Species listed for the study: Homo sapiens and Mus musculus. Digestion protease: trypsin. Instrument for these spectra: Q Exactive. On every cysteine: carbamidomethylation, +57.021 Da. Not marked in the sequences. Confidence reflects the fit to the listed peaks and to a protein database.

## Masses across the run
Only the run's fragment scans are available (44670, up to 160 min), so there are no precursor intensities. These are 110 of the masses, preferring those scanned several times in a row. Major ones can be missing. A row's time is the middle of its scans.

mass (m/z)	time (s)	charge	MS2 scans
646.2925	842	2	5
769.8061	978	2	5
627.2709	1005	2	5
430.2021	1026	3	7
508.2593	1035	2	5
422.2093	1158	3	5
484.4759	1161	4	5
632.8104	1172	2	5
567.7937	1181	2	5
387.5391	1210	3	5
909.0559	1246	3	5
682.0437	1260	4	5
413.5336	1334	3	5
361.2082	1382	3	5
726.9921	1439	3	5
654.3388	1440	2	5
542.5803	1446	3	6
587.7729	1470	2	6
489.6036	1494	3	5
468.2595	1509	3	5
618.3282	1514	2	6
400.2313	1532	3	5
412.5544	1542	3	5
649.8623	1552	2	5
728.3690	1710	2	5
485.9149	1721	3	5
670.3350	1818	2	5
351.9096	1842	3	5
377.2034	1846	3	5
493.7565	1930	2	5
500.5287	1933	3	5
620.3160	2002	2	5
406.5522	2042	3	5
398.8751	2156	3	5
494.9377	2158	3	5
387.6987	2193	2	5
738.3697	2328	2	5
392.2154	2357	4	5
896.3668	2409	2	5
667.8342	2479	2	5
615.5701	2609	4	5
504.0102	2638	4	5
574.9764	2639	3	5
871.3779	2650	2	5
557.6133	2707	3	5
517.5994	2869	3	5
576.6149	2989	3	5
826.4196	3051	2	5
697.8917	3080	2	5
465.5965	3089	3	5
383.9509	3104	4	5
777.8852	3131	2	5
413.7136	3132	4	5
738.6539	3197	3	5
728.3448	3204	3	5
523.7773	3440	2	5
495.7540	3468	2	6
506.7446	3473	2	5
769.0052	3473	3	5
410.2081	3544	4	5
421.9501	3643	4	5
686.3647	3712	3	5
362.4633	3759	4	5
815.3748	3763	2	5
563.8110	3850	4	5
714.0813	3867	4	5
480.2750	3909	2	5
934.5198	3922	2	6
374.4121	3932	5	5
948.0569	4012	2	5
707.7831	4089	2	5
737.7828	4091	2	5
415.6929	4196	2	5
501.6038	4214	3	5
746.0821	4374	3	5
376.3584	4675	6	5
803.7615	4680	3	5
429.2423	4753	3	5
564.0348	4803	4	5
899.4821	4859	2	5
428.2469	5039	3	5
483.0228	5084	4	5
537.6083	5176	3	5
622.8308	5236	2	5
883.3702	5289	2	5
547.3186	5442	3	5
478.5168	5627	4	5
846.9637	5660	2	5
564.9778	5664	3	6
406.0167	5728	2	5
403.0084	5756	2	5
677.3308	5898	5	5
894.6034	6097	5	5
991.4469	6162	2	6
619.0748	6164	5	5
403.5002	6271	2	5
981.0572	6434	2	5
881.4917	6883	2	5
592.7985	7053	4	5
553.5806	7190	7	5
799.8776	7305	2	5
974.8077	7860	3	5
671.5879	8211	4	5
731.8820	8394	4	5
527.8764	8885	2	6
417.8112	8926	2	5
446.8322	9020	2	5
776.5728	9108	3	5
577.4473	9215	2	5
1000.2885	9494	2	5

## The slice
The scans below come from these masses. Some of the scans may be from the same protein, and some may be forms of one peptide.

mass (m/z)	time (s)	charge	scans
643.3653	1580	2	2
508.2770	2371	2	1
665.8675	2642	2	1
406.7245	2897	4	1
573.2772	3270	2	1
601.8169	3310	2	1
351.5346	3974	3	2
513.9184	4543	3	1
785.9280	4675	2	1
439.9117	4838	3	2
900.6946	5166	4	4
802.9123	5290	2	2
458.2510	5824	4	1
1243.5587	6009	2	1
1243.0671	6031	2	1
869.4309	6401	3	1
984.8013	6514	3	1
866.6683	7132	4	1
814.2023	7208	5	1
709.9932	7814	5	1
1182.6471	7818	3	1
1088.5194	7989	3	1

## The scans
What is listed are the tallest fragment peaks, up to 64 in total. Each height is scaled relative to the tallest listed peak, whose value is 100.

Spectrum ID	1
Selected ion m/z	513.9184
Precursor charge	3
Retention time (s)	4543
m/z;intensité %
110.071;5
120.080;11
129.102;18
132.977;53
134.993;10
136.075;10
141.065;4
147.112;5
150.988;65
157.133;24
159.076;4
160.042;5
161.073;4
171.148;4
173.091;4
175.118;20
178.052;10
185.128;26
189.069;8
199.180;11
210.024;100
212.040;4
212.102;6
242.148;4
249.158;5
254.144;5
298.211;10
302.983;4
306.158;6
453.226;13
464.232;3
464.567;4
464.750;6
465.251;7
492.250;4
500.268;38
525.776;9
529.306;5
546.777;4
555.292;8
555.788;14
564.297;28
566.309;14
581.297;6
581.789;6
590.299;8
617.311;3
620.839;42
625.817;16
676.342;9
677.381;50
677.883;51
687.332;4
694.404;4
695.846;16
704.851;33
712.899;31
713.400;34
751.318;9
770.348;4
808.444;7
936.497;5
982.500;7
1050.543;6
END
Best match: MGTAENQNKLFMR (confident, 99%)
Protein: CWF19-like protein 2 (CWF19L2, Q2TBE0)
Labelled peaks: 175.118: y1, 306.158: y2, 453.226: y3, 566.309: y4, 694.404: y5, 808.444: y6, 936.497: y7, 1050.543: y8, 525.776: y8^2, 590.299: y9^2, 625.817: y10^2, 676.342: y11^2, 704.851: y12^2, 189.069: b2, 677.381: y5-17, 581.297: y9-18^2, 581.789: y9-17^2, 695.846: y12-18^2, 161.073: a2, 120.080: imm(F)

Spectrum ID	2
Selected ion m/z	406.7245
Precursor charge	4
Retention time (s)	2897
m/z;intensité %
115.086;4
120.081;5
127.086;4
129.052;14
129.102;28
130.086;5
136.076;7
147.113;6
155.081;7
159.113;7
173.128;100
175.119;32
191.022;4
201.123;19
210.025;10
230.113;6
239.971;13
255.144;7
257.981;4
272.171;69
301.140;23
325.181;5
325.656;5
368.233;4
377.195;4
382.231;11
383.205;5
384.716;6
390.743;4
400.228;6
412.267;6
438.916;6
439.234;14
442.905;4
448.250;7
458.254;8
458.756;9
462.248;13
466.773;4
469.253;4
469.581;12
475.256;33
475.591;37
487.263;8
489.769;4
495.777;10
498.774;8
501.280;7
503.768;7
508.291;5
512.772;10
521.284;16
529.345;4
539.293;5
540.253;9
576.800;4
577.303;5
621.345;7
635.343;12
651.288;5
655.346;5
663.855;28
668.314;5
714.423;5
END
Best match: SLPGPKRGVACTQPR (confident, 99%)
Protein: ATP-dependent RNA helicase DHX15 (DHX15, O43143)
Labelled peaks: 175.119: y1, 272.171: y2, 400.228: y3, 501.280: y4, 635.343: y11^2, 663.855: y12^2, 442.905: y12^3, 475.256: y13^3, 201.123: b2, 255.144: y2-17, 383.205: y3-17, 655.346: y12-17^2, 173.128: a2, 127.086: internal PG-28, 155.081: internal PG, 230.113: internal TQ, 475.591: y13^3 13C

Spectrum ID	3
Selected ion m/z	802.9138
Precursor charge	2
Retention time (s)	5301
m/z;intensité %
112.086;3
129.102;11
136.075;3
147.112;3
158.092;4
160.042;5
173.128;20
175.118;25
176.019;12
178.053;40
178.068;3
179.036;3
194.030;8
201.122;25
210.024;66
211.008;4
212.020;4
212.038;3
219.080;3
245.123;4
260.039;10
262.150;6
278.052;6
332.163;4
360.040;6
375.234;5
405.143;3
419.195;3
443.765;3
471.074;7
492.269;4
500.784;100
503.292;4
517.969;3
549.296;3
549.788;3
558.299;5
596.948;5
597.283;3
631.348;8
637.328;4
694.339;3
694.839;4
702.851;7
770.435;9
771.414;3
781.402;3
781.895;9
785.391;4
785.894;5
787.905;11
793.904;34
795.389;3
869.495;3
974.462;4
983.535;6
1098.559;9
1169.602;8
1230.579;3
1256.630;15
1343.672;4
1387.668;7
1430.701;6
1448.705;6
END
Best match: SLMSADNVRQQLSR (confident, 99%)
Protein: ATP-dependent RNA helicase DHX15 (DHX15, O43143)
Labelled peaks: 175.118: y1, 262.150: y2, 375.234: y3, 503.292: y4, 631.348: y5, 443.765: y7^2, 500.784: y8^2, 558.299: y9^2, 637.328: y11^2, 702.851: y12^2, 201.122: b2, 332.163: b3, 419.195: b4, 974.462: b9, 1230.579: b11, 1343.672: b12, 1430.701: b13, 158.092: y1-17, 245.123: y2-17, 869.495: y7-17, 983.535: y8-17, 492.269: y8-17^2, 1098.559: y9-17, 549.296: y9-18^2, 549.788: y9-17^2, 1169.602: y10-17, 1256.630: y11-17, 1387.668: y12-17, 694.339: y12-17^2, 173.128: a2, 793.904: prec-18^2, 219.080: internal MS, 405.143: internal MSAD, 112.086: imm(R-17), 694.839: y12-17^2 13C

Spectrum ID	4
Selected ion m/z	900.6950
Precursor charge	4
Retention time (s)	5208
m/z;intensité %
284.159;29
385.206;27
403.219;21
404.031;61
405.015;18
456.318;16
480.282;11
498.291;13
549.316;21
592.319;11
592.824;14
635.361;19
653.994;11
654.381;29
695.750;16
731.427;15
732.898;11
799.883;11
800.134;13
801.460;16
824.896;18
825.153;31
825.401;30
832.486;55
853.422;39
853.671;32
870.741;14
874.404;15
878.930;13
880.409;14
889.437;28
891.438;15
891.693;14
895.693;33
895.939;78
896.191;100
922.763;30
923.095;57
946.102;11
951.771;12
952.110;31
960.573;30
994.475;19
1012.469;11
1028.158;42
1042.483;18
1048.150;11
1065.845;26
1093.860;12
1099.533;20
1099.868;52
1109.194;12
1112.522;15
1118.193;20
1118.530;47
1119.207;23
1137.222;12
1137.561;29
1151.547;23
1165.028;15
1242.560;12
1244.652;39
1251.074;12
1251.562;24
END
Best match: unknown

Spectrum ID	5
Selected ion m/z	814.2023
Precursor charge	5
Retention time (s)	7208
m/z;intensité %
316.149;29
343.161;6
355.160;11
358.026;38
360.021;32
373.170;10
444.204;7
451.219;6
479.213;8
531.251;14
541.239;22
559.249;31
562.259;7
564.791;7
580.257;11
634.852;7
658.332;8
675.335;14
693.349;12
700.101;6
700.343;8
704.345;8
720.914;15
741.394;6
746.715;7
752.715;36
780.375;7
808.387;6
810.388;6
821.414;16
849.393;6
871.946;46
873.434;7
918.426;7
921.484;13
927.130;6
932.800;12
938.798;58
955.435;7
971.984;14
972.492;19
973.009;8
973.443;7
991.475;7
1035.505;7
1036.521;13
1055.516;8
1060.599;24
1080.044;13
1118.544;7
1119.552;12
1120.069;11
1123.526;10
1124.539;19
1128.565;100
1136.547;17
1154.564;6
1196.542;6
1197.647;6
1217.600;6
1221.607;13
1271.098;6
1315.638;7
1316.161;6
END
Best match: GQSTGKGPPQSPVFEGVYN(deam)NSRMLHFLTAVVGSTCDVK picked at isotope +1 (unlikely, 20%); else GQSTGKGPPQSPVFEGVYNN(deam)SRMLHFLTAVVGSTCDVK picked at isotope +1 (unlikely, 20%); else GQSTGKGPPQSPVFEGVYNNSRMLHFLTAVVGSTCDVK picked at isotope +2 (unlikely, 5%)
Deamidation and a 13C precursor both add about 1 Da.
Protein: Ataxin-2-like protein (ATXN2L, Q8WWM7), if the peptide is right
Labelled peaks, taking the likeliest candidate: 355.160: y6^2, 1035.505: y10, 1136.547: y11, 1118.544: y30^3, 1221.607: b13, 810.388: prec-18^5

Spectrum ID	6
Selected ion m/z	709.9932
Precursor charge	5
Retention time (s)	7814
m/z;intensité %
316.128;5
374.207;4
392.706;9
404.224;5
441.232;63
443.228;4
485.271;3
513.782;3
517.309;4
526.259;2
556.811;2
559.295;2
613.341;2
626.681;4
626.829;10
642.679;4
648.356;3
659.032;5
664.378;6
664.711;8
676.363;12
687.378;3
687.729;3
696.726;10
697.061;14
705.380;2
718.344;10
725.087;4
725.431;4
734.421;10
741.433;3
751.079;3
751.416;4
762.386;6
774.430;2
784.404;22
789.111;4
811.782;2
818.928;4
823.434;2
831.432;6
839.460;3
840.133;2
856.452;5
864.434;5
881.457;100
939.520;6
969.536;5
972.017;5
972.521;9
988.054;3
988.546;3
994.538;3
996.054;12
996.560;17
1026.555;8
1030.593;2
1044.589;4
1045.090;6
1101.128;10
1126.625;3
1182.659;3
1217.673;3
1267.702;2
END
Best match: IKREVDDLGPEVGDIKIIPLYSTLPPQQQQR (confident, 99%)
Protein: ATP-dependent RNA helicase DHX15 (DHX15, O43143)
Labelled peaks: 559.295: y4, 784.404: y6, 392.706: y6^2, 881.457: y7, 441.232: y7^2, 994.538: y8, 687.378: y30^5, 856.452: b7, 969.536: b8, 485.271: b8^2, 1026.555: b9, 513.782: b9^2, 626.829: b11^2, 676.363: b12^2, 762.386: b14^2, 818.928: b15^2, 939.520: b17^2, 626.681: b17^3, 996.054: b18^2, 664.378: b18^3, 1044.589: b19^2, 696.726: b19^3, 1101.128: b20^2, 734.421: b20^3, 1182.659: b21^2, 996.560: b27^3, 864.434: y7-17, 1217.673: b22-17^2, 1267.702: b23-18^2, 374.207: internal PLY, 664.711: b18^3 13C, 697.061: b19^3 13C, 1045.090: b19^2 13C

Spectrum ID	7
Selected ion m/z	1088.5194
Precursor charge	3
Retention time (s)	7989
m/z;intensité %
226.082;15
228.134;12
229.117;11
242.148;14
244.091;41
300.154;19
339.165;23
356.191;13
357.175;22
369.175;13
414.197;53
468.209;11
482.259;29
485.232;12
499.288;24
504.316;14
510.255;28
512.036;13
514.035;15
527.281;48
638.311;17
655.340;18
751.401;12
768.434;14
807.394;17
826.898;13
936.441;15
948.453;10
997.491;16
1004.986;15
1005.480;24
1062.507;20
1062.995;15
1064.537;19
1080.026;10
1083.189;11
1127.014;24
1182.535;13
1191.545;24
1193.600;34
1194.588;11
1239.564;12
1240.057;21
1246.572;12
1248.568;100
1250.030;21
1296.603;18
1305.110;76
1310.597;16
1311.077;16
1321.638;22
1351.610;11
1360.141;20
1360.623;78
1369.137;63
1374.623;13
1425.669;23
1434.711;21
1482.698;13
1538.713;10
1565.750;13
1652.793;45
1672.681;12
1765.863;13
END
Best match: AVENIQINEEDNEISMLQEKEREFQEV (confident, 99%)
Protein: Kit ligand (KITLG, P21583)
Labelled peaks: 807.394: y6, 936.441: y7, 1064.537: y8, 1193.600: y9, 1321.638: y10, 1434.711: y11, 1565.750: y12, 1652.793: y13, 826.898: y13^2, 1765.863: y14, 1004.986: y16^2, 1062.507: y17^2, 1127.014: y18^2, 1191.545: y19^2, 1248.568: y20^2, 1305.110: y21^2, 1369.137: y22^2, 1425.669: y23^2, 1482.698: y24^2, 300.154: b3, 414.197: b4, 527.281: b5, 655.340: b6, 768.434: b7, 229.117: y2-18, 357.175: y3-18, 1182.535: y19-18^2, 1239.564: y20-18^2, 1240.057: y20-17^2, 1296.603: y21-17^2, 1360.141: y22-18^2, 1360.623: y22-17^2, 1538.713: y25-17^2, 510.255: b5-17, 638.311: b6-17, 751.401: b7-17, 1351.610: b12-18, 499.288: a5, 226.082: internal EN-18, 228.134: internal NI, 242.148: internal IQ, 244.091: internal EN, 356.191: internal NIQ, 485.232: internal ENIQ, 1005.480: y16^2 13C

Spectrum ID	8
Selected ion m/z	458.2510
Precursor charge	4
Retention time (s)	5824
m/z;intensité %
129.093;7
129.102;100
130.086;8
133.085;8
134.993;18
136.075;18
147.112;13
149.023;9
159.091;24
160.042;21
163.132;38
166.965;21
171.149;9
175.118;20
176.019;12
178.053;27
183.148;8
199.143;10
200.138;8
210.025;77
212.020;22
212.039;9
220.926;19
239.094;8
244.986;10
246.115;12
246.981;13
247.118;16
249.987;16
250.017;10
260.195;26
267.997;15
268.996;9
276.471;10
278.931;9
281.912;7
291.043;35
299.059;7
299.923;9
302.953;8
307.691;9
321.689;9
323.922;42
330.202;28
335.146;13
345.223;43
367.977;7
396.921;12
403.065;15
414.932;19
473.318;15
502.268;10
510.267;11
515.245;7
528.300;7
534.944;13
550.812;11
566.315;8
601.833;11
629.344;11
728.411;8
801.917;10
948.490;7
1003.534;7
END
Best match: KVGDDIAKATGDWKGLR (confident, 99%)
Protein: Large ribosomal subunit protein uL11 (RPL12, P30050)
Labelled peaks: 175.118: y1, 345.223: y3, 473.318: y4, 330.202: y5^2, 1003.534: y9, 502.268: y9^2, 566.315: y10^2, 601.833: y11^2, 801.917: y15^2, 534.944: y15^3, 515.245: b5, 321.689: y5-17^2, 159.091: imm(W)

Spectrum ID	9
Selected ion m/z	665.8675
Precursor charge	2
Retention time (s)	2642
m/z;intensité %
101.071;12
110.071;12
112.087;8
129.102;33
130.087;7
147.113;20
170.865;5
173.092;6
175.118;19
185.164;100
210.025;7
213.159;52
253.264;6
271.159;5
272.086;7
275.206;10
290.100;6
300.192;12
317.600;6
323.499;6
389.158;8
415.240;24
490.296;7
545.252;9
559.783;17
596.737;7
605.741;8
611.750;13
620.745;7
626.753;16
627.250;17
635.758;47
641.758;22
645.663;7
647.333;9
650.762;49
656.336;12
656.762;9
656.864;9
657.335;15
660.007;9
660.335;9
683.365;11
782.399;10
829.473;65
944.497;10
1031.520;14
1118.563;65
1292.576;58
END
Best match: LVSSDPEINTKK (confident, 99%)
Protein: Nuclear migration protein nudC (NUDC, Q9Y266)
Labelled peaks: 147.113: y1, 275.206: y2, 490.296: y4, 829.473: y7, 415.240: y7^2, 944.497: y8, 1031.520: y9, 1118.563: y10, 559.783: y10^2, 213.159: b2, 300.192: b3, 129.102: y1-18, 130.087: y1-17, 185.164: a2, 656.864: prec-18^2, 683.365: internal PEINTK

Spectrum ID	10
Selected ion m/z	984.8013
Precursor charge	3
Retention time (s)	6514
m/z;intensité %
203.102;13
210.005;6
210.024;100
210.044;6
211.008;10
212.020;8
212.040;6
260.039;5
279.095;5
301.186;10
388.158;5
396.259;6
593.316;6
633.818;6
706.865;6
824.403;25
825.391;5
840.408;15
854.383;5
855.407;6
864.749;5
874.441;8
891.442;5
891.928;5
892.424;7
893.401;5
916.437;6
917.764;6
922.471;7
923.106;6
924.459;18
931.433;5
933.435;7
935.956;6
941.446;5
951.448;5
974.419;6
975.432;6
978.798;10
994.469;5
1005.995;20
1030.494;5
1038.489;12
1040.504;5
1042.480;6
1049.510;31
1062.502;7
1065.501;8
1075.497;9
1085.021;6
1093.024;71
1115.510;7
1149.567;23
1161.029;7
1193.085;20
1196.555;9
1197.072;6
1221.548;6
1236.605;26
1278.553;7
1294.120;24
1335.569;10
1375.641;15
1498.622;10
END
Best match: TTYDSSLSSYTVPLEKDNSEEFRQR (confident, 99%)
Protein: Ataxin-2-like protein (ATXN2L, Q8WWM7)
Labelled peaks: 1065.501: y8, 824.403: y13^2, 924.459: y15^2, 1005.995: y16^2, 1049.510: y17^2, 1093.024: y18^2, 1149.567: y19^2, 1193.085: y20^2, 1236.605: y21^2, 1294.120: y22^2, 1375.641: y23^2, 203.102: b2, 1040.504: y17-18^2, 978.798: prec-18^3, 279.095: internal YD

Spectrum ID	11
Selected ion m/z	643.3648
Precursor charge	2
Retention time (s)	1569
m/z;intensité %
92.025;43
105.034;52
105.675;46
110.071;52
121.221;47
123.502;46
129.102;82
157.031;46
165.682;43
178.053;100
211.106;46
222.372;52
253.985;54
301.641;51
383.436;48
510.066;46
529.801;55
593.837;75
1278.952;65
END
Best match: not identified

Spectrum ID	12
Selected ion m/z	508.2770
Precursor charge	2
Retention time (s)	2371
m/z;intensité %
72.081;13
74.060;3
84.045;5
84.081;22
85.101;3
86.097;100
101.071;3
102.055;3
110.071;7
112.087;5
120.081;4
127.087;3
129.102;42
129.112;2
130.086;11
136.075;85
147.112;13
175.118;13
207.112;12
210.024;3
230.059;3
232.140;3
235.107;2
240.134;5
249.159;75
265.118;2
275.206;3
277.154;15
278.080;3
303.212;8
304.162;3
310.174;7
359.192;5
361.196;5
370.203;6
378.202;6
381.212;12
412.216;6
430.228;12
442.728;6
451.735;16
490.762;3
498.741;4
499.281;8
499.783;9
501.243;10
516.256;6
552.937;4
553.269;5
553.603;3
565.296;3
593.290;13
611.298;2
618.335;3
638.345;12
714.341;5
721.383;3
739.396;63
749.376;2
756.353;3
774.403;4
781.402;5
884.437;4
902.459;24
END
Best match: LYTEKAYK (confident, 99%)
Protein: ATP-dependent RNA helicase DHX15 (DHX15, O43143)
Labelled peaks: 147.112: y1, 310.174: y2, 381.212: y3, 638.345: y5, 739.396: y6, 370.203: y6^2, 902.459: y7, 451.735: y7^2, 277.154: b2, 378.202: b3, 129.102: y1-18, 130.086: y1-17, 721.383: y6-18, 361.196: y6-18^2, 442.728: y7-18^2, 249.159: a2, 207.112: internal AY-28, 235.107: internal AY, 265.118: internal YT, 359.192: internal TEK, 430.228: internal TEKA, 74.060: imm(T), 84.045: imm(E-18), 84.081: imm(K-17), 86.097: imm(L/I), 102.055: imm(E), 136.075: imm(Y)

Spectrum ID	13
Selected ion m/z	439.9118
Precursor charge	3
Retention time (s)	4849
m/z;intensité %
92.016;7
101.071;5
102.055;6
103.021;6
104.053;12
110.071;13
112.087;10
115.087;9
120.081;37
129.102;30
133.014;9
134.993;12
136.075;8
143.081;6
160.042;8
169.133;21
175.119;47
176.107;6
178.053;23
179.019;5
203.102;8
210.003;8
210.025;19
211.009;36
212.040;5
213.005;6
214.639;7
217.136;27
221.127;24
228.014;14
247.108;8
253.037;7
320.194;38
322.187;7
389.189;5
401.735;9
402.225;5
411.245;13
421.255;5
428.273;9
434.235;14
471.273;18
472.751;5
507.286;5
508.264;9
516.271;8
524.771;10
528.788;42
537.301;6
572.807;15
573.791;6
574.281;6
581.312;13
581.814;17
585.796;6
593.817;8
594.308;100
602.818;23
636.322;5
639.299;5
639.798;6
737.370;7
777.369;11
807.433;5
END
Best match: IMDRFNLPRR (confident, 99%)
Protein: ATP-dependent RNA helicase DHX15 (DHX15, O43143)
Labelled peaks: 175.119: y1, 428.273: y3, 214.639: y3^2, 401.735: y6^2, 320.194: y7^3, 537.301: y8^2, 602.818: y9^2, 777.369: b6, 389.189: b6^2, 411.245: y3-17, 471.273: y7-17^2, 528.788: y8-17^2, 593.817: y9-18^2, 594.308: y9-17^2, 217.136: a2, 434.235: prec-17^3, 104.053: imm(M), 112.087: imm(R-17), 120.081: imm(F)

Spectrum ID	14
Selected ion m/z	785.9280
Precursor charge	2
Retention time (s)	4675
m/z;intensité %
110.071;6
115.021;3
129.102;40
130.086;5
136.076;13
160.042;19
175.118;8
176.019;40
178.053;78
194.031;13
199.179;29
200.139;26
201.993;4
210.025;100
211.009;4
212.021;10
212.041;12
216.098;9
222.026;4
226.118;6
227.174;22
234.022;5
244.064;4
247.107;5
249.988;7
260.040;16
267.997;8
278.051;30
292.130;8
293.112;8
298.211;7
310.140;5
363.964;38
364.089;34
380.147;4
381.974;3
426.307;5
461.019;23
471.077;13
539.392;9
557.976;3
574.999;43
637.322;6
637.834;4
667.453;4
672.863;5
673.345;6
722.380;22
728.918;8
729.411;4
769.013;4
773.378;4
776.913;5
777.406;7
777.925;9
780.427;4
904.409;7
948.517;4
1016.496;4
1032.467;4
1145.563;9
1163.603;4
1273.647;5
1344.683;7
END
Best match: IIAKLQSKEYSQY (confident, 99%)
Protein: ATP-dependent RNA helicase DHX15 (DHX15, O43143)
Labelled peaks: 310.140: y2, 904.409: y7, 1032.467: y8, 1145.563: y9, 1273.647: y10, 637.322: y10^2, 1344.683: y11, 227.174: b2, 298.211: b3, 426.307: b4, 539.392: b5, 667.453: b6, 292.130: y2-18, 293.112: y2-17, 380.147: y3-17, 199.179: a2, 776.913: prec-18^2, 777.406: prec-17^2, 136.076: imm(Y)

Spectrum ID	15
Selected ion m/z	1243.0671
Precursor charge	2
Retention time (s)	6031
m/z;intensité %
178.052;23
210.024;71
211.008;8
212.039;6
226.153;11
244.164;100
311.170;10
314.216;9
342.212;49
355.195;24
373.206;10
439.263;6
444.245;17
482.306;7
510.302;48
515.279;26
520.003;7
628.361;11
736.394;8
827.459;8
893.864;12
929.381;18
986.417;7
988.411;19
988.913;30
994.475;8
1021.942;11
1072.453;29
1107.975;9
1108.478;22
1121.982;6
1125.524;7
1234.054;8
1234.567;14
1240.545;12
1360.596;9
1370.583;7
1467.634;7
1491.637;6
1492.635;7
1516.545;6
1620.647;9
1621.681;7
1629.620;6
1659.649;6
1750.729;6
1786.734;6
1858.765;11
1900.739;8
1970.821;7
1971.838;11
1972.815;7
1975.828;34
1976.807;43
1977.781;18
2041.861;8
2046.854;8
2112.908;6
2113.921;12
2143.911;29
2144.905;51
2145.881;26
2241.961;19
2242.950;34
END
Best match: KAAAPAPEEEMDECEQALAAEPK (confident, 99%)
Protein: Elongation factor 1-gamma (EEF1G, P26641)
Labelled peaks: 244.164: y2, 373.206: y3, 444.245: y4, 515.279: y5, 628.361: y6, 827.459: y8, 1360.596: y12, 1491.637: y13, 1975.828: y17, 988.411: y17^2, 2046.854: y18, 2143.911: y19, 1072.453: y19^2, 1107.975: y20^2, 342.212: b4, 439.263: b5, 510.302: b6, 736.394: b8, 994.475: b10, 1125.524: b11, 1240.545: b12, 1786.734: b16, 893.864: b16^2, 929.381: b17^2, 1970.821: b18, 2041.861: b19, 2112.908: b20, 2241.961: b21, 226.153: y2-18, 355.195: y3-18, 1108.478: b11-17, 314.216: a4, 482.306: a6, 1234.054: prec-18^2, 311.170: internal AAAP, 988.913: y17^2 13C, 1492.635: y13 13C, 1971.838: b18 13C, 2113.921: b20 13C, 2144.905: y19 13C, 2242.950: b21 13C

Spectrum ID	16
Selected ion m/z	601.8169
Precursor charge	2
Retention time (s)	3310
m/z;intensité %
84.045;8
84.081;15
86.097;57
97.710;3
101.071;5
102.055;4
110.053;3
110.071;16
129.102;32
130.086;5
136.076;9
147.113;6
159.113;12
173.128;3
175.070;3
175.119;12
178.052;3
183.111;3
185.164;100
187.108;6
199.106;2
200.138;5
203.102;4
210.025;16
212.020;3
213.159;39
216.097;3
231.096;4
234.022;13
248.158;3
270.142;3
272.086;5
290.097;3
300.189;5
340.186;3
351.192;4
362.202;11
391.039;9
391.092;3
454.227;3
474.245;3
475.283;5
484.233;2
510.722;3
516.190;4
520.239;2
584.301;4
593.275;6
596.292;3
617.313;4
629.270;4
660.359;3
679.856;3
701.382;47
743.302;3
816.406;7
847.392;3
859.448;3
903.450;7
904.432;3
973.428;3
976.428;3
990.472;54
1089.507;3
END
Relative to scan 9, this peptide measures about 128.10 Da lighter. The peaks in common include scan 9's b2, b3 and y1. Moved by the same mass, divided by the ion's charge: scan 9's y4 to 362.202 (y3 here), y7 to 701.382 (y6 here), y7^2 to 351.192 (y6^2 here), y8 to 816.406 (y7 here), y10 to 990.472 (y9 here).
Best match: LVSSDPEINTK (confident, 99%)
Protein: Nuclear migration protein nudC (NUDC, Q9Y266)
Labelled peaks: 147.113: y1, 248.158: y2, 362.202: y3, 475.283: y4, 701.382: y6, 351.192: y6^2, 816.406: y7, 903.450: y8, 990.472: y9, 213.159: b2, 300.189: b3, 129.102: y1-18, 130.086: y1-17, 484.233: b5-18, 185.164: a2, 159.113: internal VS-28, 175.070: internal SS, 187.108: internal VS, 216.097: internal NT, 272.086: internal SSD-18, 290.097: internal SSD, 340.186: internal PEI, 454.227: internal PEIN, 84.045: imm(E-18), 84.081: imm(K-17), 86.097: imm(L/I), 102.055: imm(E)

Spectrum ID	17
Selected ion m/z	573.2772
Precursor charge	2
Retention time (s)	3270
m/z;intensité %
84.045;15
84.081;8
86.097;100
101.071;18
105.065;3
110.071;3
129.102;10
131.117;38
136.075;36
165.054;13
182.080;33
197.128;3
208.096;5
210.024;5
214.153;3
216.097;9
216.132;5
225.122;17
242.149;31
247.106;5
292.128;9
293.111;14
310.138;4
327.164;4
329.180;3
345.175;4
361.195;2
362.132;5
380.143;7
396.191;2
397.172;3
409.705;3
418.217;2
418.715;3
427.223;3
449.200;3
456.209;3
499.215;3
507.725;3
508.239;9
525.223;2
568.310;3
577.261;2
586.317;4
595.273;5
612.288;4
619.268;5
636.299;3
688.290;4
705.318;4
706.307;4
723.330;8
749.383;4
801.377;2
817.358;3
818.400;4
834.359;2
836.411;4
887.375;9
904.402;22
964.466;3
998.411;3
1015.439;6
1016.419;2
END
Relative to scan 14, the neutral mass is about 425.30 Da lighter. Recurring here: scan 14's y2 and y7. Shifted by that mass: that scan's b6 to 242.149 (b2 here).
Best match: LQSKEYSQY (confident, 99%)
Protein: ATP-dependent RNA helicase DHX15 (DHX15, O43143)
Labelled peaks: 182.080: y1, 310.138: y2, 397.172: y3, 904.402: y7, 242.149: b2, 329.180: b3, 586.317: b5, 749.383: b6, 836.411: b7, 964.466: b8, 292.128: y2-18, 293.111: y2-17, 380.143: y3-17, 887.375: y7-17, 1015.439: y8-17, 507.725: y8-18^2, 225.122: b2-17, 568.310: b5-18, 818.400: b7-18, 409.705: b7-18^2, 214.153: a2, 216.097: internal QS, 216.132: internal SK, 327.164: internal SKE-18, 345.175: internal SKE, 508.239: internal SKEY, 84.045: imm(E-18), 84.081: imm(K-17), 86.097: imm(L/I), 101.071: imm(Q), 136.075: imm(Y)

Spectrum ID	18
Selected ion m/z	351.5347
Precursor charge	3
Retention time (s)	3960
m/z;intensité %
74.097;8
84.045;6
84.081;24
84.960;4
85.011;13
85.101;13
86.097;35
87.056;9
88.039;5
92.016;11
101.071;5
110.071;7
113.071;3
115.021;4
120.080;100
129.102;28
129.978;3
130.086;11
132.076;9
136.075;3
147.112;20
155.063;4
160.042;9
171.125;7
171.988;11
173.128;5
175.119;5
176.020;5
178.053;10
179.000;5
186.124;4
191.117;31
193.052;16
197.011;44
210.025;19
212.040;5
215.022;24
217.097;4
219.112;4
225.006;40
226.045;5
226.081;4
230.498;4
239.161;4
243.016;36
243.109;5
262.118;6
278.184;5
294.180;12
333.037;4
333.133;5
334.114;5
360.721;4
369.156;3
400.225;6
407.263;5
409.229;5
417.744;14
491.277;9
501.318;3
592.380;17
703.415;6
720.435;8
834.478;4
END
Best match: AFNQGKIFK (confident, 99%)
Protein: Elongation factor 1-gamma (EEF1G, P26641)
Labelled peaks: 147.112: y1, 294.180: y2, 407.263: y3, 592.380: y5, 720.435: y6, 360.721: y6^2, 834.478: y7, 417.744: y7^2, 491.277: y8^2, 219.112: b2, 129.102: y1-18, 130.086: y1-17, 703.415: y6-17, 409.229: y7-17^2, 191.117: a2, 84.045: imm(Q-17), 84.081: imm(K-17), 86.097: imm(L/I), 87.056: imm(N), 101.071: imm(Q), 120.080: imm(F)

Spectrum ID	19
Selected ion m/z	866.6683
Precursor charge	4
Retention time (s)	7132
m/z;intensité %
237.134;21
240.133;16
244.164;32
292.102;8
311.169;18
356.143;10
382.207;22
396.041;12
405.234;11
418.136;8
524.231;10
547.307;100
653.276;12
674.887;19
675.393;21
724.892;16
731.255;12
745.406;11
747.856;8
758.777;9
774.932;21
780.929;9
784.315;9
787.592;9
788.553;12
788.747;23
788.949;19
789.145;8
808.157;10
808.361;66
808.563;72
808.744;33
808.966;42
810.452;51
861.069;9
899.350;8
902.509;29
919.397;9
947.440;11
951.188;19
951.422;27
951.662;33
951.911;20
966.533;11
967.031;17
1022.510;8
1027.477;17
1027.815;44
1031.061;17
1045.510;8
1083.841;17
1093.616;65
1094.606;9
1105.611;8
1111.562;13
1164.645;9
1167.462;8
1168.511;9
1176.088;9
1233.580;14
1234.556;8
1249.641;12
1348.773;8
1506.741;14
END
Best match: AAAPAPEEEMDECEQALAAEPKAKDPFAHLPK picked at isotope +2 (likely, 75%); else AAAPAPEEEMDECEQ(deam)ALAAEPKAKDPFAHLPK picked at isotope +1 (unlikely, 15%)
Deamidation and a 13C precursor both add about 1 Da.
Protein: Elongation factor 1-gamma (EEF1G, P26641)
Labelled peaks, taking the likeliest candidate: 244.164: y2, 405.234: y7^2, 1348.773: y12, 674.887: y12^2, 774.932: y14^2, 810.452: y15^2, 902.509: y17^2, 966.533: y18^2, 1031.061: y19^2, 1027.477: y27^3, 311.169: b4, 382.207: b5, 1105.611: y10-18, 240.133: internal AAP, 356.143: internal PEE, 418.136: internal CEQ, 524.231: internal PAPEE, 653.276: internal PAPEEE, 731.255: internal PEEEMD, 675.393: y12^2 13C, 967.031: y18^2 13C, 1027.815: y27^3 13C

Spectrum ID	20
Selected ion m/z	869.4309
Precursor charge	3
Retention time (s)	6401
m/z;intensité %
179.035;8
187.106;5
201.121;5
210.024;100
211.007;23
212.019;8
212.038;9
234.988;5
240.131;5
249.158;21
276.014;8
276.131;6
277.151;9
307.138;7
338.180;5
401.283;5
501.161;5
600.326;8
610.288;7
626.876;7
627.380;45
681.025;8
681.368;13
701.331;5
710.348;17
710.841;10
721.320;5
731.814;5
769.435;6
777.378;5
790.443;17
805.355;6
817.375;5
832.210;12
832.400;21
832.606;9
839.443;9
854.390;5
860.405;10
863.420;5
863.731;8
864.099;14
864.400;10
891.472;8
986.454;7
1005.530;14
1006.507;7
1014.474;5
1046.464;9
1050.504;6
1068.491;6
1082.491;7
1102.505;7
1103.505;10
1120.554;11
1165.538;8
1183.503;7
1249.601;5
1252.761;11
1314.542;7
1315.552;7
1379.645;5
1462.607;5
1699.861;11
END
Best match: LYTEKAYKTEMQDNTYPEILR (probable, 90%)
Protein: ATP-dependent RNA helicase DHX15 (DHX15, O43143)
Labelled peaks: 401.283: y3, 627.380: y5, 790.443: y6, 891.472: y7, 1005.530: y8, 1120.554: y9, 1379.645: y11, 986.454: y16^2, 1050.504: y17^2, 777.378: y19^3, 277.151: b2, 1103.505: b18^2, 860.405: y14-18^2, 249.158: a2, 863.420: prec-18^3

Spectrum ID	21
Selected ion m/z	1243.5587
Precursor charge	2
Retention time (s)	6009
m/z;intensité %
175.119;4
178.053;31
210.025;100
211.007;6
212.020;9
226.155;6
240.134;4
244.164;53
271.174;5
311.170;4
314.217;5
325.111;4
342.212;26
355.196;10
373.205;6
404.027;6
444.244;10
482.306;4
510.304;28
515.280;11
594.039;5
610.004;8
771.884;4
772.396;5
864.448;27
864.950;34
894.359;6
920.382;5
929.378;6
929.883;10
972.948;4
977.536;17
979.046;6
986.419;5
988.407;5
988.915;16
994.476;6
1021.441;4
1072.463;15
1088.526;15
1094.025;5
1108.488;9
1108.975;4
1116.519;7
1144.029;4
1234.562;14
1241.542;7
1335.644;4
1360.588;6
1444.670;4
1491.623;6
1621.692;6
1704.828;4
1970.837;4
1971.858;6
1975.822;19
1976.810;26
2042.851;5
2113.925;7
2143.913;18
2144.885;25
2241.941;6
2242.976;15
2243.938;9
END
Best match: KAAAPAPEEEMDECEQALAAEPK picked at isotope +1 (unlikely, 25%); else KAAAPAPEEEMDECEQ(deam)ALAAEPK (unlikely, 5%)
Deamidation and a 13C precursor both add about 1 Da.
Protein: Elongation factor 1-gamma (EEF1G, P26641), if the peptide is right
Labelled peaks, taking the likeliest candidate: 244.164: y2, 373.205: y3, 444.244: y4, 515.280: y5, 1116.519: y10, 1360.588: y12, 1491.623: y13, 1975.822: y17, 988.407: y17^2, 2143.913: y19, 1072.463: y19^2, 271.174: b3, 342.212: b4, 510.304: b6, 994.476: b10, 929.378: b17^2, 1970.837: b18, 1021.441: b19^2, 2241.941: b21, 226.155: y2-18, 355.196: y3-18, 1108.488: b11-17, 920.382: b17-18^2, 314.217: a4, 482.306: a6, 1234.562: prec-17^2, 240.134: internal AAP, 311.170: internal AAAP, 929.883: b17^2 13C, 988.915: y17^2 13C, 1976.810: y17 13C

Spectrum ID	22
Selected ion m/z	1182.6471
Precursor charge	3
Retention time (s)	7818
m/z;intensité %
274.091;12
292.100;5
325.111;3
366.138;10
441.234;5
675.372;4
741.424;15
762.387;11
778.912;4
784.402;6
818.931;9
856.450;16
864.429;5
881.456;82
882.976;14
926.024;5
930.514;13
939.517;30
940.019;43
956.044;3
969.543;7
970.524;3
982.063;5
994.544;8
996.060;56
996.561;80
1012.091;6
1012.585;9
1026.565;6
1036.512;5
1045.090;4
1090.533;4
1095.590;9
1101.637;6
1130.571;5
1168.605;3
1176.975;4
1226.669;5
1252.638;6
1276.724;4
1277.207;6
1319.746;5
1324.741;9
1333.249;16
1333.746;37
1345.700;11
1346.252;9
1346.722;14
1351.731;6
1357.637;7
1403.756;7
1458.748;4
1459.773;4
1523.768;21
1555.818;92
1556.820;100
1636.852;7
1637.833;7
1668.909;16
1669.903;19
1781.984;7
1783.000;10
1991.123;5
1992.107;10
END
The same neutral mass as scan 6, in a different charge state and at about the same time. The peaks in common include that scan's b14^2, b15^2, b17^2, b18^2, y6, y7, y7^2 and y8.
Best match: IKREVDDLGPEVGDIKIIPLYSTLPPQQQQR (confident, 99%)
Protein: ATP-dependent RNA helicase DHX15 (DHX15, O43143)
Labelled peaks: 784.402: y6, 881.456: y7, 441.234: y7^2, 994.544: y8, 1095.590: y9, 1345.700: y11, 1458.748: y12, 1555.818: y13, 1668.909: y14, 1781.984: y15, 1012.091: y17^2, 741.424: b6, 856.450: b7, 969.543: b8, 1026.565: b9, 1252.638: b11, 1351.731: b12, 1523.768: b14, 762.387: b14^2, 1636.852: b15, 818.931: b15^2, 882.976: b16^2, 939.517: b17^2, 1991.123: b18, 996.060: b18^2, 1333.249: b24^2, 864.429: y7-17, 930.514: b17-18^2, 1324.741: b24-17^2, 1176.975: prec-17^3, 675.372: internal PLYSTL, 940.019: b17^2 13C, 996.561: b18^2 13C, 1012.585: y17^2 13C, 1333.746: b24^2 13C, 1556.820: y13 13C, 1669.903: y14 13C, 1783.000: y15 13C

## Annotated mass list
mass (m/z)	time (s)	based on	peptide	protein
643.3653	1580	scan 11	no label	-
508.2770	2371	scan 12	LYTEKAYK	DHX15
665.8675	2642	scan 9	LVSSDPEINTKK	NUDC
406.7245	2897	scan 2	SLPGPKRGVACTQPR	DHX15
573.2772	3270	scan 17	LQSKEYSQY	DHX15
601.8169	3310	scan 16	LVSSDPEINTK	NUDC
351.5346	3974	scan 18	AFNQGKIFK	EEF1G
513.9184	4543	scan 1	MGTAENQNKLFMR	CWF19L2
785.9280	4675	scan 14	IIAKLQSKEYSQY	DHX15
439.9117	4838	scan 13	IMDRFNLPRR	DHX15
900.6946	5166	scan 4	no label	-
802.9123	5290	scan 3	SLMSADNVRQQLSR	DHX15
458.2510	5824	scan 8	KVGDDIAKATGDWKGLR	RPL12
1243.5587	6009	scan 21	KAAAPAPEEEMDECEQALAAEPK picked at isotope +1 (only a guess)	EEF1G, if the peptide is right
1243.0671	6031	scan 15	KAAAPAPEEEMDECEQALAAEPK	EEF1G
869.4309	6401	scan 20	LYTEKAYKTEMQDNTYPEILR	DHX15
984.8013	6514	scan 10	TTYDSSLSSYTVPLEKDNSEEFRQR	ATXN2L
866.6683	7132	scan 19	AAAPAPEEEMDECEQALAAEPKAKDPFAHLPK picked at isotope +2 (uncertain)	EEF1G
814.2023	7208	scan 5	GQSTGKGPPQSPVFEGVYN(deam)NSRMLHFLTAVVGSTCDVK picked at isotope +1 (only a guess)	ATXN2L, if the peptide is right
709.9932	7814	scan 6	IKREVDDLGPEVGDIKIIPLYSTLPPQQQQR	DHX15
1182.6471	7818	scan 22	IKREVDDLGPEVGDIKIIPLYSTLPPQQQQR	DHX15
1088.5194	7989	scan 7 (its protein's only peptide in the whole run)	AVENIQINEEDNEISMLQEKEREFQEV	KITLG (rests on one peptide)

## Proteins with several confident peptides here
- Scans 2, 3, 6, 12, 13, 14, 17, 20 and 22: 8 peptides of ATP-dependent RNA helicase DHX15 (DHX15, O43143). These scans cover residues 180-194, 369-399, 484-504, 653-676 and 783-795 of its 795 residues.
- Scans 9 and 16: 2 peptides of Nuclear migration protein nudC (NUDC, Q9Y266). These scans cover residues 257-268 of its 331 residues.
- Scans 15, 18 and 19: 3 peptides of Elongation factor 1-gamma (EEF1G, P26641). These scans cover residues 253-285 and 429-437 of its 437 residues. Scan 21 may belong here too.